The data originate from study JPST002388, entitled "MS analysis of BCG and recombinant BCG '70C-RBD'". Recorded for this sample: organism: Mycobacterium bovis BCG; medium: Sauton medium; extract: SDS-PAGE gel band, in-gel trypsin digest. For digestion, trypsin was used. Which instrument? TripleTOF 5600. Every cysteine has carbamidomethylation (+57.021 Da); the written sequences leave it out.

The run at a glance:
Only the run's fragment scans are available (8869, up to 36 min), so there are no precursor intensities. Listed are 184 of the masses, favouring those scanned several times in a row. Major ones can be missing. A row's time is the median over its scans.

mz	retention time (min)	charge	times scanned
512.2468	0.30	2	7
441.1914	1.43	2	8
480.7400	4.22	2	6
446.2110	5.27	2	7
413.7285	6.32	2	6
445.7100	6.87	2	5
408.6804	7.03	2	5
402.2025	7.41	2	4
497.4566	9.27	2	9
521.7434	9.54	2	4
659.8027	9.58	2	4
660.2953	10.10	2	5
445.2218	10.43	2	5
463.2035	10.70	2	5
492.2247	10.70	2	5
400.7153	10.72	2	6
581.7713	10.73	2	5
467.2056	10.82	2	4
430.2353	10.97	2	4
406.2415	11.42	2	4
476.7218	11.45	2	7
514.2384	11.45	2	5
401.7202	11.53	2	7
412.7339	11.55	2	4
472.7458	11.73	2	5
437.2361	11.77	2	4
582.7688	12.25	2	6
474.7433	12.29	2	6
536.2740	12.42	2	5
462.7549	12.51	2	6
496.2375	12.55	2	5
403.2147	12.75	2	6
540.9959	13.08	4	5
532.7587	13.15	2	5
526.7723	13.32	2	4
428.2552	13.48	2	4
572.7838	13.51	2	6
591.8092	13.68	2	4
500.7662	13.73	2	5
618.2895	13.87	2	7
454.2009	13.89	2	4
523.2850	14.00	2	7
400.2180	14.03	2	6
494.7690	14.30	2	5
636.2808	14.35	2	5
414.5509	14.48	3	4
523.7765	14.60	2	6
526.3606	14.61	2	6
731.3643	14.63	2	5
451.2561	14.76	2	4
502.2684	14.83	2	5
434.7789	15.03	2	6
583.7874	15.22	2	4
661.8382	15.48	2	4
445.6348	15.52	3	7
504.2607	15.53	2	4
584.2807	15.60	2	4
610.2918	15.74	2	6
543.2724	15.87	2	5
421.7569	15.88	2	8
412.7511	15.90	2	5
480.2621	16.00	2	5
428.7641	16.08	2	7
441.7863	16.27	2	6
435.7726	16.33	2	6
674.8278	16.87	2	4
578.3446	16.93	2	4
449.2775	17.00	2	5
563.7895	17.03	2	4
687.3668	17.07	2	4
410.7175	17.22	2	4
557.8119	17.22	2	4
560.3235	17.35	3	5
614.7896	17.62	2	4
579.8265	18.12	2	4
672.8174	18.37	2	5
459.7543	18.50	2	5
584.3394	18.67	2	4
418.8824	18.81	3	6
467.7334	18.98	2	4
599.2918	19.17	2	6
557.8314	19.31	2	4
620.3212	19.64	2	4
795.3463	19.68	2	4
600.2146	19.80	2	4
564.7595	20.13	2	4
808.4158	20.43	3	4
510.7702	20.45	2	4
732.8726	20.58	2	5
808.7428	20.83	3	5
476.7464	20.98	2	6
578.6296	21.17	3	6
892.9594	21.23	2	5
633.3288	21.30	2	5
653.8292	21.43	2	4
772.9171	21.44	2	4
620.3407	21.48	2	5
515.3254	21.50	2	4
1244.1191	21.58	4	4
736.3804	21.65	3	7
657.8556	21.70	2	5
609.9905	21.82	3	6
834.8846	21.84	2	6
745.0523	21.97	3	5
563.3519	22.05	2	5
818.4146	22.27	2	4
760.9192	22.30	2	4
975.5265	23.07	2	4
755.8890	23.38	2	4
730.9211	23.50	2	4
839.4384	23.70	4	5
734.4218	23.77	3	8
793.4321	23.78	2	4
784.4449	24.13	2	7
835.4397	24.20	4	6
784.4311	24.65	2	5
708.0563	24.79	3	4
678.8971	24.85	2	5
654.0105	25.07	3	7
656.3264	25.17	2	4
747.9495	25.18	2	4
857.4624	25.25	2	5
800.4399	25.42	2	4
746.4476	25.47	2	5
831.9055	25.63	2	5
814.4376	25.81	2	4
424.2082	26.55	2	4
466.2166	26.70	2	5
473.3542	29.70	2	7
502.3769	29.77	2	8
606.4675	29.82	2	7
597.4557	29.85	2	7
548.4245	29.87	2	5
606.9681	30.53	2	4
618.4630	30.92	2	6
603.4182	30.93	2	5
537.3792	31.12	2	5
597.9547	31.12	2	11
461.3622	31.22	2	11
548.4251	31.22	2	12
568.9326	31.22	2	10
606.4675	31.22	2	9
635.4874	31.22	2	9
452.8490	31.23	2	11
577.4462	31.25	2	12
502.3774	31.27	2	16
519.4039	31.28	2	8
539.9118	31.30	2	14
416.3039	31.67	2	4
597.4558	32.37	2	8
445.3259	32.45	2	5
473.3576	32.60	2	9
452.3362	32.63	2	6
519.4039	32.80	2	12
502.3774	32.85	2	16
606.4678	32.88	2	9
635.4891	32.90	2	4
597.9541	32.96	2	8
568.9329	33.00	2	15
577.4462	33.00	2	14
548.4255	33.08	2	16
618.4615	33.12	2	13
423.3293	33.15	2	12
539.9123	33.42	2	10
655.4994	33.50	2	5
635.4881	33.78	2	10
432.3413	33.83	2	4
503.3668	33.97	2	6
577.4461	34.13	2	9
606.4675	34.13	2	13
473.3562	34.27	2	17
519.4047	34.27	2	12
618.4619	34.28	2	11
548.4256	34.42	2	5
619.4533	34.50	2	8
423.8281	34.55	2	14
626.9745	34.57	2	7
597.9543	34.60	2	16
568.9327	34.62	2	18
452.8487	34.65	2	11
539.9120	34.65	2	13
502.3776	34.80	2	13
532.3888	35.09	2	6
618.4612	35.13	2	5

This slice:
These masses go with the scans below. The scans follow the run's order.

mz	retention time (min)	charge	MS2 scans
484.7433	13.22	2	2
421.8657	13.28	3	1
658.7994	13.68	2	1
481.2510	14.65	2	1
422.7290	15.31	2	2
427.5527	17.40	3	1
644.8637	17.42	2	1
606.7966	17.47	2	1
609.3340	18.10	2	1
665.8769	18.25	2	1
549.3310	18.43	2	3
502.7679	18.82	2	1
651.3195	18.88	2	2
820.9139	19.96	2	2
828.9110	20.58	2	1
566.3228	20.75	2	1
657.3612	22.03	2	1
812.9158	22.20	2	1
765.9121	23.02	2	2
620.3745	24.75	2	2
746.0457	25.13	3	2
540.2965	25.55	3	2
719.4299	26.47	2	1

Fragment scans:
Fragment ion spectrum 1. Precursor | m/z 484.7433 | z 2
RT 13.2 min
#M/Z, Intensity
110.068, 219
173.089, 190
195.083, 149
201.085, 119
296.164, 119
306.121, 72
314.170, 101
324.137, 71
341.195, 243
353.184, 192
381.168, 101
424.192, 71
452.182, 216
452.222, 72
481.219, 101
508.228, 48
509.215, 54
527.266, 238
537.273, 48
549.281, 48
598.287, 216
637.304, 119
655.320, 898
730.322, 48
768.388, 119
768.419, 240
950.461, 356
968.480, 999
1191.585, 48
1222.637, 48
Putative peptide: EALGAGEHGK
Estimated confidence: very strong, 99%
Lower-ranked matches: none
Annotated peaks: 341.195 (y3), 527.266 (y5), 598.287 (y6), 655.320 (y7), 768.388 (y8), 201.085 (b2), 314.170 (b3), 452.222 (y4-H2O), 637.304 (y7-H2O), 296.164 (b3-H2O), 353.184 (b4-H2O), 173.089 (a2), 968.480 (precursor)

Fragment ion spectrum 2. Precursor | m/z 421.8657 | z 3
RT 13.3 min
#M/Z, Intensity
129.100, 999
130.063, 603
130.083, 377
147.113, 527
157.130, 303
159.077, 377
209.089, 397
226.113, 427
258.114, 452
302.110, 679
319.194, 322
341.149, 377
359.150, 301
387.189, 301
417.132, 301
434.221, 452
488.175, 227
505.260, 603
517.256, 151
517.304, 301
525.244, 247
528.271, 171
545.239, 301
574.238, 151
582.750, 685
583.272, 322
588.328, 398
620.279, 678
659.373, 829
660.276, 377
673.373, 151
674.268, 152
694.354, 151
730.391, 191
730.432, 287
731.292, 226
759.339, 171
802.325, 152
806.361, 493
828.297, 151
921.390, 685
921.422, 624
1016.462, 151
Putative peptide: VDKDWDADATK
Estimated confidence: very strong, 99%
Lower-ranked matches: none
Annotated peaks: 147.113 (y1), 319.194 (y3), 434.221 (y4), 505.260 (y5), 620.279 (y6), 806.361 (y7), 921.390 (y8), 525.244 (y9^2), 582.750 (y10^2), 759.339 (b6), 129.100 (y1-H2O), 130.083 (y1-NH3), 574.238 (y10-NH3^2), 488.175 (DWDA internal)

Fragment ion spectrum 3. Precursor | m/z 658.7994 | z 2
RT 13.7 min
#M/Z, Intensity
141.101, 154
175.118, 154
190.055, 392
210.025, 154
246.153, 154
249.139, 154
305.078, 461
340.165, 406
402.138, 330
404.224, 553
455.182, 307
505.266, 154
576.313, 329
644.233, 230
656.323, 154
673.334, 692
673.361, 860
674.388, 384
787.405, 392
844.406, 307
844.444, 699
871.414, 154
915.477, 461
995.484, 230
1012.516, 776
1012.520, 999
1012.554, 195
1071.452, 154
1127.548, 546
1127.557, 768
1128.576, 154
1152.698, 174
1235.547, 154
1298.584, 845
Putative peptide: [+42.0106]-M[+15.9949]DPAGNPATGTAR
Estimated confidence: very strong, 99%
Lower-ranked matches: none
Annotated peaks: 175.118 (y1), 246.153 (y2), 404.224 (y4), 505.266 (y5), 576.313 (y6), 673.361 (y7), 787.405 (y8), 844.444 (y9), 915.477 (y10), 1012.516 (y11), 1127.548 (y12), 190.055 (b1), 305.078 (b2), 402.138 (b3), 644.233 (b6), 1071.452 (b11), 995.484 (y11-NH3)

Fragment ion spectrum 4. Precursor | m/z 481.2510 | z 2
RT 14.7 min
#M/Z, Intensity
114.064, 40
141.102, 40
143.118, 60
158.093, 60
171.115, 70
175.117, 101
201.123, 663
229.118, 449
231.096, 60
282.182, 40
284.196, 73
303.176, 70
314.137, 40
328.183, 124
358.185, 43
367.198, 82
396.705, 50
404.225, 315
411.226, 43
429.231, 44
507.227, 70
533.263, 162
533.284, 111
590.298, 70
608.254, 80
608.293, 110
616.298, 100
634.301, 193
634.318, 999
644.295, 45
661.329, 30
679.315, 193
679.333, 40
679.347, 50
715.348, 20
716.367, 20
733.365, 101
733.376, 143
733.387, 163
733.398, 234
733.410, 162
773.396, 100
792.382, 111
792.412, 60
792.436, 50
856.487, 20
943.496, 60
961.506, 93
Putative peptide: DLVTETGAR
Estimated confidence: very strong, 99%
Lower-ranked matches: none
Annotated peaks: 175.117 (y1), 303.176 (y3), 404.225 (y4), 533.263 (y5), 634.318 (y6), 733.387 (y7), 367.198 (y7^2), 229.118 (b2), 328.183 (b3), 429.231 (b4), 158.093 (y1-NH3), 616.298 (y6-H2O), 716.367 (y7-NH3), 358.185 (y7-H2O^2), 411.226 (b4-H2O), 201.123 (a2), 231.096 (TE internal)

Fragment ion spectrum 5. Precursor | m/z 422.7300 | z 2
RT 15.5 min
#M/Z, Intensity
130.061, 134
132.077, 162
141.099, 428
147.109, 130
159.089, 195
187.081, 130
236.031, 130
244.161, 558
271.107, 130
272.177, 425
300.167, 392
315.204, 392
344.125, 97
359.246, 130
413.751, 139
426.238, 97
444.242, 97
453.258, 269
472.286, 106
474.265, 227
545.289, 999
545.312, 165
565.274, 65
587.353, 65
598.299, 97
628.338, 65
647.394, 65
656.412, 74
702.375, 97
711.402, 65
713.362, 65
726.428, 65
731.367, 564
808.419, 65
Putative peptide: LWTEAPK
Estimated confidence: very strong, 99%
Lower-ranked matches: none
Annotated peaks: 244.161 (y2), 315.204 (y3), 444.242 (y4), 545.289 (y5), 731.367 (y6), 300.167 (b2), 426.238 (y4-H2O), 713.362 (y6-H2O), 272.177 (a2), 159.089 (imm(W))

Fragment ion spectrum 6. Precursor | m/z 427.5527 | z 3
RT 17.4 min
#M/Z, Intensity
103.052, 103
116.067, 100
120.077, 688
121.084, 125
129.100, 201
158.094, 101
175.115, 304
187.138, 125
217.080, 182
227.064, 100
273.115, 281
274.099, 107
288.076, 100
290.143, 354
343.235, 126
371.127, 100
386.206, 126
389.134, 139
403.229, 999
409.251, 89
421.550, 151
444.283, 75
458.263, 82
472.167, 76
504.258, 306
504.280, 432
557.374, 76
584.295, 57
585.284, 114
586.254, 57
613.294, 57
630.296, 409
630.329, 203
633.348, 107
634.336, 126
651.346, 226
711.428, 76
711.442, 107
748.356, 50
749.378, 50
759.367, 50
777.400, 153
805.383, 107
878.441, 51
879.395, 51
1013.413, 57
Putative peptide: KLTDGDFTLDR
Estimated confidence: very strong, 99%
Lower-ranked matches: none
Annotated peaks: 290.143 (y2), 403.229 (y3), 504.280 (y4), 651.346 (y5), 343.235 (b3), 458.263 (b4), 878.441 (b8), 158.094 (y1-NH3), 273.115 (y2-NH3), 386.206 (y3-NH3), 748.356 (y6-H2O), 805.383 (y7-H2O), 613.294 (b6-NH3), 759.367 (b7-H2O), 421.550 (precursor-H2O^3), 389.134 (TDGD internal)

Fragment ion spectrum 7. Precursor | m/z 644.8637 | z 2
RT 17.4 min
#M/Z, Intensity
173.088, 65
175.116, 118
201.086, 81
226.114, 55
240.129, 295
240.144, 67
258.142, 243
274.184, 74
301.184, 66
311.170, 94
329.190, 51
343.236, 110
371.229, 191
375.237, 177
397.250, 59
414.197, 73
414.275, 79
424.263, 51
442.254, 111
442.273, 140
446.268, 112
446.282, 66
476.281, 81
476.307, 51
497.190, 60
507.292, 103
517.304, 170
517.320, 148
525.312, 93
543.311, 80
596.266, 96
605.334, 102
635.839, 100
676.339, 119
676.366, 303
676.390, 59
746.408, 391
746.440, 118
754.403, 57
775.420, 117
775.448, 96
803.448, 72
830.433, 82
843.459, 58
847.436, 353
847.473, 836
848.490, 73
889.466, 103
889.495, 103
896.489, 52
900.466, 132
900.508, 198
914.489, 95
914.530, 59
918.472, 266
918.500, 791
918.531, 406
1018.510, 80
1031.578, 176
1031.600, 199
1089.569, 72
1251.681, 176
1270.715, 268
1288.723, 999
Putative peptide: GSLLATTQAATVR
Estimated confidence: very strong, 99%
Lower-ranked matches: none
Annotated peaks: 175.116 (y1), 274.184 (y2), 375.237 (y3), 446.268 (y4), 517.304 (y5), 746.408 (y7), 847.473 (y8), 918.500 (y9), 1031.578 (y10), 258.142 (b3), 371.229 (b4), 442.273 (b5), 543.311 (b6), 843.459 (b9), 914.489 (b10), 830.433 (y8-NH3), 507.292 (y10-H2O^2), 240.129 (b3-H2O), 424.263 (b5-H2O), 525.312 (b6-H2O), 754.403 (b8-H2O), 896.489 (b10-H2O), 1288.723 (precursor)

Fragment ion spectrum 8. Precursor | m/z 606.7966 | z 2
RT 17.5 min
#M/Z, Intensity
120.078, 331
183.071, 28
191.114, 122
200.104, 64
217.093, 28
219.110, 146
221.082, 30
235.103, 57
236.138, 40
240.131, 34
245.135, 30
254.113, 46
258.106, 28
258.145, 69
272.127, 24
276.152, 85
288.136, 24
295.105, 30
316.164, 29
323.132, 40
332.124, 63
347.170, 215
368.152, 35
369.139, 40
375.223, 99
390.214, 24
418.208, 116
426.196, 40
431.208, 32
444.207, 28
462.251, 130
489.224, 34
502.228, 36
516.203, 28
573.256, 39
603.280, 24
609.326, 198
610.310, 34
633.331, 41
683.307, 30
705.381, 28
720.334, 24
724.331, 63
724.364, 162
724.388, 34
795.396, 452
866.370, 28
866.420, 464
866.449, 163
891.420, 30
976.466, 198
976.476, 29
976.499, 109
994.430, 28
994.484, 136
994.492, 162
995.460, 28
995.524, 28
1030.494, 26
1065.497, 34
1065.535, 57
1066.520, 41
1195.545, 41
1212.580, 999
Putative peptide: FAQAADFSVEK
Estimated confidence: very strong, 99%
Lower-ranked matches: none
Annotated peaks: 276.152 (y2), 375.223 (y3), 462.251 (y4), 609.326 (y5), 724.364 (y6), 795.396 (y7), 866.420 (y8), 994.484 (y9), 1065.535 (y10), 219.110 (b2), 347.170 (b3), 418.208 (b4), 258.145 (y2-H2O), 976.476 (y9-H2O), 489.224 (y9-NH3^2), 191.114 (a2), 390.214 (a4), 1212.580 (precursor), 200.104 (AQ internal), 258.106 (AAD internal), 120.078 (imm(F))

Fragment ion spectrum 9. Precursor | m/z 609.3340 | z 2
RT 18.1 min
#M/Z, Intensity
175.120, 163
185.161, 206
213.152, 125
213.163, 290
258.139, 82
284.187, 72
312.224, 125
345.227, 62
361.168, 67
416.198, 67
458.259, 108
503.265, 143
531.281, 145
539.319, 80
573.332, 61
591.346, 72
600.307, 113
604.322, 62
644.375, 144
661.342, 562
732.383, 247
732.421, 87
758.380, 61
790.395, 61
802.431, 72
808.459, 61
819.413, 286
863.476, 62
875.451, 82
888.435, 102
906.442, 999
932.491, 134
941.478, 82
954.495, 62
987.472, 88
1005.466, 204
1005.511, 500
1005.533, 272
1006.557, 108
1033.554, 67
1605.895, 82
Putative peptide: VLVSSAGTAWAR
Estimated confidence: very strong, 99%
Lower-ranked matches: none
Annotated peaks: 175.120 (y1), 604.322 (y5), 661.342 (y6), 732.383 (y7), 819.413 (y8), 906.442 (y9), 1005.511 (y10), 213.163 (b2), 312.224 (b3), 888.435 (y9-H2O), 539.319 (b6-H2O), 954.495 (b10-H2O)

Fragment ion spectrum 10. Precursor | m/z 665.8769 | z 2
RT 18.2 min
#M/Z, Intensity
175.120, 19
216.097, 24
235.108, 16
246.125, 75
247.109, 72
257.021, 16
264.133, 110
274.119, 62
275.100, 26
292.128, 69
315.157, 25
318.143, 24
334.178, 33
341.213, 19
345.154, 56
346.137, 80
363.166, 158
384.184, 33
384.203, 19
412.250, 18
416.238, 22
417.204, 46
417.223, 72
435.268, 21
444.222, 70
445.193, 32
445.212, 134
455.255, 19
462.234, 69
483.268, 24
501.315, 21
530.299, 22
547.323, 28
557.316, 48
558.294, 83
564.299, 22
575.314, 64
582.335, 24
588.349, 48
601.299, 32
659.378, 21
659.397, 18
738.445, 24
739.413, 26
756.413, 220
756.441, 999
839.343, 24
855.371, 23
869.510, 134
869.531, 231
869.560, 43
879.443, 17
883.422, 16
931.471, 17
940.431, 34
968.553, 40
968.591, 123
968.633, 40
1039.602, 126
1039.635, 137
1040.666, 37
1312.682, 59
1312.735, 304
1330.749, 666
Putative peptide: QYAVLPASQVVR
Estimated confidence: very strong, 99%
Lower-ranked matches: none
Annotated peaks: 175.120 (y1), 501.315 (y4), 588.349 (y5), 659.378 (y6), 756.441 (y7), 869.510 (y8), 435.268 (y8^2), 968.591 (y9), 1039.635 (y10), 292.128 (b2), 363.166 (b3), 462.234 (b4), 575.314 (b5), 739.413 (y7-NH3), 274.119 (b2-H2O), 275.100 (b2-NH3), 345.154 (b3-H2O), 346.137 (b3-NH3), 444.222 (b4-H2O), 445.212 (b4-NH3), 557.316 (b5-H2O), 558.294 (b5-NH3), 264.133 (a2), 547.323 (a5), 1330.749 (precursor), 216.097 (SQ internal), 235.108 (YA internal), 334.178 (YAV internal)

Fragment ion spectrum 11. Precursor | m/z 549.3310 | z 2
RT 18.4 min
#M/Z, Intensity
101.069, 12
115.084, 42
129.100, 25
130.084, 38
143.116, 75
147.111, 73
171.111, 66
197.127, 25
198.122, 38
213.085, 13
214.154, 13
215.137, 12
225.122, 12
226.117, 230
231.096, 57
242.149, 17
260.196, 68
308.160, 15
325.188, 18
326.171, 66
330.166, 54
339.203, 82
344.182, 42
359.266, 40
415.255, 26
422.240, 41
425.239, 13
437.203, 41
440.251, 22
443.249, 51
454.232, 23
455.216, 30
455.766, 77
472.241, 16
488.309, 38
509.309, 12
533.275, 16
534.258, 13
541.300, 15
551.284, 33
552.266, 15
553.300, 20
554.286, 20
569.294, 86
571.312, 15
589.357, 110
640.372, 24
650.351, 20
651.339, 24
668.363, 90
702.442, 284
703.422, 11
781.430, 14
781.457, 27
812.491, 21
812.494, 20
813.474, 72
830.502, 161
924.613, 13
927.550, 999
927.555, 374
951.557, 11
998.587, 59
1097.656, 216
Putative peptide: no peptide assigned

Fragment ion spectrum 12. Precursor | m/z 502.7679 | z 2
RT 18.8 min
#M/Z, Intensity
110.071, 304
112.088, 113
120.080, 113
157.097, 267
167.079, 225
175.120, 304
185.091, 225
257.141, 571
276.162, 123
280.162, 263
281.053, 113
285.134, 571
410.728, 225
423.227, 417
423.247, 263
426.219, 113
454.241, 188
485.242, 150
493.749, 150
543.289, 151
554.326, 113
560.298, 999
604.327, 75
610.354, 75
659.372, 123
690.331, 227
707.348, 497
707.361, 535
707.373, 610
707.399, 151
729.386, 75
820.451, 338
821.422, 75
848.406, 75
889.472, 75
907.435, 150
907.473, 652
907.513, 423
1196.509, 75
Putative peptide: PSLFHFTR
Estimated confidence: very strong, 99%
Lower-ranked matches: none
Annotated peaks: 175.120 (y1), 276.162 (y2), 423.227 (y3), 560.298 (y4), 707.361 (y5), 820.451 (y6), 410.728 (y6^2), 907.473 (y7), 454.241 (y7^2), 185.091 (b2), 729.386 (b6), 690.331 (y5-NH3), 889.472 (y7-H2O), 167.079 (b2-H2O), 280.162 (b3-H2O), 157.097 (a2), 257.141 (FH-CO internal), 285.134 (FH internal), 110.071 (imm(H)), 120.080 (imm(F))

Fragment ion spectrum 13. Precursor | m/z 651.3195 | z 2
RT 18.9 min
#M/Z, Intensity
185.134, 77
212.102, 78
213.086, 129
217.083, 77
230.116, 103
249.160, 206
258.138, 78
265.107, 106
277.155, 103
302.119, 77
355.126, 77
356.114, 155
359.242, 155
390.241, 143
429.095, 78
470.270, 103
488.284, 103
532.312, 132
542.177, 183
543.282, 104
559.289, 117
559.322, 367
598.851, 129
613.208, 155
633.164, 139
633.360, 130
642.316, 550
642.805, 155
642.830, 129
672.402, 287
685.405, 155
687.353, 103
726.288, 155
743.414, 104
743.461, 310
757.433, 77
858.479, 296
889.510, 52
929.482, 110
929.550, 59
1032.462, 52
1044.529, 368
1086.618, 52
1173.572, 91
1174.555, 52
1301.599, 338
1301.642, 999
Putative peptide: QEDADALAEIAR
Estimated confidence: very strong, 99%
Lower-ranked matches: none
Annotated peaks: 359.242 (y3), 488.284 (y4), 559.322 (y5), 672.402 (y6), 858.479 (y8), 1044.529 (y10), 1173.572 (y11), 470.270 (y4-H2O), 355.126 (b3-H2O), 356.114 (b3-NH3), 542.177 (b5-NH3), 613.208 (b6-NH3), 726.288 (b7-NH3), 230.116 (a2), 642.316 (precursor-H2O^2), 642.805 (precursor-NH3^2), 1301.642 (precursor)

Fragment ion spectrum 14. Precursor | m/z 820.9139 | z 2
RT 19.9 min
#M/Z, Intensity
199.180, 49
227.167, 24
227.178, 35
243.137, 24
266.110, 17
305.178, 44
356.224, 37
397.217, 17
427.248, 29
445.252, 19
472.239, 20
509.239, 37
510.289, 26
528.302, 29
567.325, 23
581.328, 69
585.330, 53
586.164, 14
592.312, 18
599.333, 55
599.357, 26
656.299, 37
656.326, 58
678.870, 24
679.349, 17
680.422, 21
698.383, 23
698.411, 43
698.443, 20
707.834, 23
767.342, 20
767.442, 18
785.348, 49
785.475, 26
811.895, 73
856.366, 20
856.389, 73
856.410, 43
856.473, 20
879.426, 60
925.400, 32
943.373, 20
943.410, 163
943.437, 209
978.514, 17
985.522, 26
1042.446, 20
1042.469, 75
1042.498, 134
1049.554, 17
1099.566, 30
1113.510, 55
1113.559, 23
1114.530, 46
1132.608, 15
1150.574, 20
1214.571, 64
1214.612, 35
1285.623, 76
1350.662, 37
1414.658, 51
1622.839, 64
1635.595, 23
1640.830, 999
Putative peptide: LIEATAVSAEFGM[+15.9949]TGK
Estimated confidence: very strong, 99%
Lower-ranked matches: none
Annotated peaks: 305.178 (y3), 509.239 (y5), 656.299 (y6), 785.348 (y7), 856.389 (y8), 943.410 (y9), 1042.498 (y10), 1113.510 (y11), 1214.571 (y12), 1285.623 (y13), 1414.658 (y14), 707.834 (y14^2), 227.178 (b2), 356.224 (b3), 427.248 (b4), 528.302 (b5), 599.333 (b6), 698.411 (b7), 856.473 (b9), 985.522 (b10), 1132.608 (b11), 592.312 (y6-CH4SO), 767.342 (y7-H2O), 879.426 (y9-CH4SO), 925.400 (y9-H2O), 1150.574 (y12-CH4SO), 1350.662 (y14-CH4SO), 510.289 (b5-H2O), 581.328 (b6-H2O), 767.442 (b8-H2O), 199.180 (a2), 811.895 (precursor-H2O^2), 1640.830 (precursor)

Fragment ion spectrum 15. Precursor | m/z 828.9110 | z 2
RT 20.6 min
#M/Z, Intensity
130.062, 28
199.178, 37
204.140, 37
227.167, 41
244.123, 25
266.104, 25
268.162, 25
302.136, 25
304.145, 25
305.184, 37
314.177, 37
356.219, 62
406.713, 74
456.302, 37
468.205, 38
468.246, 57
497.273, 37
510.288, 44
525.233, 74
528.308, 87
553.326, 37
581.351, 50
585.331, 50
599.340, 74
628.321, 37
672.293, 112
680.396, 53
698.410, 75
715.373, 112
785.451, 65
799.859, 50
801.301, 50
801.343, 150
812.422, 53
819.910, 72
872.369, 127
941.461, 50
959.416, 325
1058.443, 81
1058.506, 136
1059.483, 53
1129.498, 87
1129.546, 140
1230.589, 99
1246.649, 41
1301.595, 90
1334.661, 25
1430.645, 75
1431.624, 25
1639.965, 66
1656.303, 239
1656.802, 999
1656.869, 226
Relative to scan 14, the neutral mass is about 15.99 Da heavier. Recurring here: that scan's b3, b5, b6, b7 and y3. Shifted by that mass: scan 14's y5 to 525.233, y6 to 672.293, y7 to 801.343, y8 to 872.369, y9 to 959.416.
Putative peptide: LIEATAVSAEFGM[+31.9898]TGK
Estimated confidence: strong, 90%
Lower-ranked matches: none
Annotated peaks: 305.184 (y3), 468.205 (y4), 525.233 (y5), 672.293 (y6), 801.343 (y7), 872.369 (y8), 959.416 (y9), 1129.498 (y11), 1230.589 (y12), 1301.595 (y13), 1430.645 (y14), 356.219 (b3), 528.308 (b5), 599.340 (b6), 698.410 (b7), 785.451 (b8), 510.288 (b5-H2O), 680.396 (b7-H2O), 199.178 (a2), 819.910 (precursor-H2O^2), 302.136 (EAT internal)

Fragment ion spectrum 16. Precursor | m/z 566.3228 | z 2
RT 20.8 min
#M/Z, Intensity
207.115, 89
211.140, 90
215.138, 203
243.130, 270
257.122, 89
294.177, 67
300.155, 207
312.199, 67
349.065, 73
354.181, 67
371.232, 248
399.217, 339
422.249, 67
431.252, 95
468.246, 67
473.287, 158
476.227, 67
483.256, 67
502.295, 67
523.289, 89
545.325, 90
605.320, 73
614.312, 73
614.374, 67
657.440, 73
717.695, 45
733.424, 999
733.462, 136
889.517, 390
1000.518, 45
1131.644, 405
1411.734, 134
Putative peptide: LEGVPLTFAGK
Estimated confidence: strong, 90%
Lower-ranked matches: none
Annotated peaks: 523.289 (y5), 733.424 (y7), 889.517 (y9), 243.130 (b2), 300.155 (b3), 399.217 (b4), 215.138 (a2), 371.232 (a4), 1131.644 (precursor)

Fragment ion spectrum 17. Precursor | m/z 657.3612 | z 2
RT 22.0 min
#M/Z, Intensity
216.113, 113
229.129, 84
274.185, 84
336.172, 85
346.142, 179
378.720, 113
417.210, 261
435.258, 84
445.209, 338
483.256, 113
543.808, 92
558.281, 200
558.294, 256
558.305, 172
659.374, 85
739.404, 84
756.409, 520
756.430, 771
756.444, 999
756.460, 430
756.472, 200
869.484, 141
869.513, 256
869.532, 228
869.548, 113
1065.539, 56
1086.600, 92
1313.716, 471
Against scan 10, this peptide measures about 17.03 Da lighter. Recurring here: scan 10's y6, y7, y8 and y8^2. Shifted by that mass: that scan's b3 to 346.142, b4 to 445.209, b5 to 558.294.
Putative peptide: [-17.0265]-QYAVLPASQVVR
Estimated confidence: strong, 90%
Lower-ranked matches: none
Annotated peaks: 274.185 (y2), 659.374 (y6), 756.430 (y7), 378.720 (y7^2), 869.513 (y8), 435.258 (y8^2), 346.142 (b3), 445.209 (b4), 558.294 (b5), 739.404 (y7-NH3), 417.210 (a4), 1313.716 (precursor), 483.256 (PASQV internal)

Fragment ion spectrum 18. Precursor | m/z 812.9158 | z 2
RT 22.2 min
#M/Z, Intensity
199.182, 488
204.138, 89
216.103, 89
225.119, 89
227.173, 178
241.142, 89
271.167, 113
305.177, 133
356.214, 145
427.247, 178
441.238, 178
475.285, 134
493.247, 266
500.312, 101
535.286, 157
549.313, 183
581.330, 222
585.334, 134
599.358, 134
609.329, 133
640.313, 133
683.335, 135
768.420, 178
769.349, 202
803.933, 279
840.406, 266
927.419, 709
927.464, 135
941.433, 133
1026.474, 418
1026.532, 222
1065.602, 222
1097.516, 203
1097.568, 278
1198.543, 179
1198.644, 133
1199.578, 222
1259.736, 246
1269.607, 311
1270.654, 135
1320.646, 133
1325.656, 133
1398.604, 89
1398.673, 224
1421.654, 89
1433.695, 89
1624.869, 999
Compared with scan 14, the neutral mass is about 16.00 Da lighter. The peaks in common include that scan's b2, b4 and y3. Moved by the same mass: scan 14's y5 to 493.247, y6 to 640.313, y7 to 769.349, y8 to 840.406, y9 to 927.419.
Putative peptide: LIEATAVSAEFGMTGK
Estimated confidence: very strong, 99%
Lower-ranked matches: none
Annotated peaks: 204.138 (y2), 305.177 (y3), 493.247 (y5), 640.313 (y6), 769.349 (y7), 840.406 (y8), 927.419 (y9), 1026.474 (y10), 1097.516 (y11), 1269.607 (y13), 1398.673 (y14), 227.173 (b2), 356.214 (b3), 427.247 (b4), 1320.646 (b13), 581.330 (b6-H2O), 199.182 (a2)

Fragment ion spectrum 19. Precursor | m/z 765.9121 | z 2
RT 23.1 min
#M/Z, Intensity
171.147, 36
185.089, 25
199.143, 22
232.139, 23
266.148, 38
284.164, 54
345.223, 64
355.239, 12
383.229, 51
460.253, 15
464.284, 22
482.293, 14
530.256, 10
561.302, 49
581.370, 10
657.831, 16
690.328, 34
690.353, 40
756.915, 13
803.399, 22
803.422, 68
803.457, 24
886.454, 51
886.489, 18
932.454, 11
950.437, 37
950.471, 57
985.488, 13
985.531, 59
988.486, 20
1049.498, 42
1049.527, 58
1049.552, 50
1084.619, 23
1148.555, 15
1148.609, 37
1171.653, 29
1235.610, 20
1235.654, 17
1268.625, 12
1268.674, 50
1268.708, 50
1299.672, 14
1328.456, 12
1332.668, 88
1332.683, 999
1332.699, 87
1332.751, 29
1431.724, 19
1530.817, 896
Putative peptide: VVPSVVM[+15.9949]LETDLGR
Estimated confidence: very strong, 99%
Lower-ranked matches: none
Annotated peaks: 232.139 (y2), 345.223 (y3), 460.253 (y4), 561.302 (y5), 690.353 (y6), 803.422 (y7), 950.471 (y8), 1049.527 (y9), 1148.609 (y10), 1235.610 (y11), 1332.683 (y12), 1431.724 (y13), 199.143 (b2), 383.229 (b4), 482.293 (b5), 581.370 (b6), 1299.672 (b12), 932.454 (y8-H2O), 985.531 (y9-CH4SO), 1268.674 (y12-CH4SO), 657.831 (y12-H2O^2), 464.284 (b5-H2O), 171.147 (a2), 756.915 (precursor-H2O^2), 1530.817 (precursor)

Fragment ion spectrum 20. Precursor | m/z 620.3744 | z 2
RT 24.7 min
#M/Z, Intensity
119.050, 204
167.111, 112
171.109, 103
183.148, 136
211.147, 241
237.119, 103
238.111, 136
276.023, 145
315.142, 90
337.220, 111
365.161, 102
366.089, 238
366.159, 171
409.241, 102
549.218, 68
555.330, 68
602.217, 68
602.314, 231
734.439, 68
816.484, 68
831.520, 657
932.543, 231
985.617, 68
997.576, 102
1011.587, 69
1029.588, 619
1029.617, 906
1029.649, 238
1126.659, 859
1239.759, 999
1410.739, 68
Putative peptide: LPPTPISVIFR
Estimated confidence: moderate, 75%
Lower-ranked matches: something unlisted [very weak, 25%]
Annotated peaks: 831.520 (y7), 932.543 (y8), 1029.617 (y9), 1126.659 (y10), 211.147 (b2), 409.241 (b4), 1011.587 (y9-H2O), 555.330 (y10-NH3^2), 183.148 (a2)

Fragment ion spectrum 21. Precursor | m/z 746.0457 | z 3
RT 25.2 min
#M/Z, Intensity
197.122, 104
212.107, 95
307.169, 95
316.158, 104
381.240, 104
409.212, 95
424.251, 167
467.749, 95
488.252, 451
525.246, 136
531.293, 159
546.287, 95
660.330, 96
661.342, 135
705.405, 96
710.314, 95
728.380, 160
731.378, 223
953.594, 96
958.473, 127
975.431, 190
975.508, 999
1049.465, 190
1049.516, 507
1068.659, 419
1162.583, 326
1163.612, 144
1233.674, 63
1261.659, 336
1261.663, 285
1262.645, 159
Putative peptide: SLAHPDALEDLVPFAELENR
Estimated confidence: strong, 90%
Lower-ranked matches: none
Annotated peaks: 531.293 (y4), 660.330 (y5), 731.378 (y6), 975.508 (y8), 488.252 (y8^2), 409.212 (b4), 1049.516 (b10), 525.246 (b10^2), 1162.583 (b11), 1261.659 (b12), 958.473 (y8-NH3)

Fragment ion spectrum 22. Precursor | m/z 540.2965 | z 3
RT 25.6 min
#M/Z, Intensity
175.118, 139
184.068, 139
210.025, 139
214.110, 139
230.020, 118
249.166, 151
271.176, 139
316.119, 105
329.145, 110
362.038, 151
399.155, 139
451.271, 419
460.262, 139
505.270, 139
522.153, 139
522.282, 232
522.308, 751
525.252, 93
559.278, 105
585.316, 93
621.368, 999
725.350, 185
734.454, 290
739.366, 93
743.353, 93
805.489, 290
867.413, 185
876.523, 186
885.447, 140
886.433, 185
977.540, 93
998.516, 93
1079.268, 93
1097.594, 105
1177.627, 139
Putative peptide: AAAIDAETAAIVAYLR
Estimated confidence: strong, 90%
Lower-ranked matches: none
Annotated peaks: 175.118 (y1), 451.271 (y3), 522.308 (y4), 621.368 (y5), 734.454 (y6), 805.489 (y7), 876.523 (y8), 743.353 (b8), 885.447 (b10), 998.516 (b11), 1097.594 (b12), 271.176 (y2-NH3), 505.270 (y4-NH3), 725.350 (b8-H2O), 867.413 (b10-H2O)

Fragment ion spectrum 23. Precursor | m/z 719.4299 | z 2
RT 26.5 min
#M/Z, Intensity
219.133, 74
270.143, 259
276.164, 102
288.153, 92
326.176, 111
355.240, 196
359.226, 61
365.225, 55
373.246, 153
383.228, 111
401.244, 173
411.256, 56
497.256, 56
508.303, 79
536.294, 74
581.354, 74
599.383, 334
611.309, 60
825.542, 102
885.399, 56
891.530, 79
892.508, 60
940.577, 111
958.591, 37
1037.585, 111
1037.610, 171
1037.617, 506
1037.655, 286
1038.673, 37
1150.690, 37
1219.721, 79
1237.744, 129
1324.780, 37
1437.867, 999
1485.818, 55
Putative peptide: ISSLPDLLPLLEK
Estimated confidence: very strong, 99%
Lower-ranked matches: none
Annotated peaks: 599.383 (y5), 825.542 (y7), 940.577 (y8), 1037.617 (y9), 1150.690 (y10), 1237.744 (y11), 1324.780 (y12), 288.153 (b3), 401.244 (b4), 1219.721 (y11-H2O), 270.143 (b3-H2O), 383.228 (b4-H2O), 373.246 (a4), 1437.867 (precursor)

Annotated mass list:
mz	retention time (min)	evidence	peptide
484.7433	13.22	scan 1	EALGAGEHGK
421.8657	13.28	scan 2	VDKDWDADATK
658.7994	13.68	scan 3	[+42.0106]-M[+15.9949]DPAGNPATGTAR
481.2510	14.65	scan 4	DLVTETGAR
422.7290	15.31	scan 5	LWTEAPK
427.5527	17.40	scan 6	KLTDGDFTLDR
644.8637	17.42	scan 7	GSLLATTQAATVR
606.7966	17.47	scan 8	FAQAADFSVEK
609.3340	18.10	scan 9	VLVSSAGTAWAR
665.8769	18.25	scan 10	QYAVLPASQVVR
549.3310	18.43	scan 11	unassigned
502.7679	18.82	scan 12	PSLFHFTR
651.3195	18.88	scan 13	QEDADALAEIAR
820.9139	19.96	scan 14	LIEATAVSAEFGM[+15.9949]TGK
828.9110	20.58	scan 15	LIEATAVSAEFGM[+31.9898]TGK
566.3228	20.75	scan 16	LEGVPLTFAGK
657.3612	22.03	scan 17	[-17.0265]-QYAVLPASQVVR
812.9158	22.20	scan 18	LIEATAVSAEFGMTGK
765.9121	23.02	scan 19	VVPSVVM[+15.9949]LETDLGR
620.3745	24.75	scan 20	LPPTPISVIFR (uncertain)
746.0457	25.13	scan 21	SLAHPDALEDLVPFAELENR
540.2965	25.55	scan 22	AAAIDAETAAIVAYLR
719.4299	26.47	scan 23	ISSLPDLLPLLEK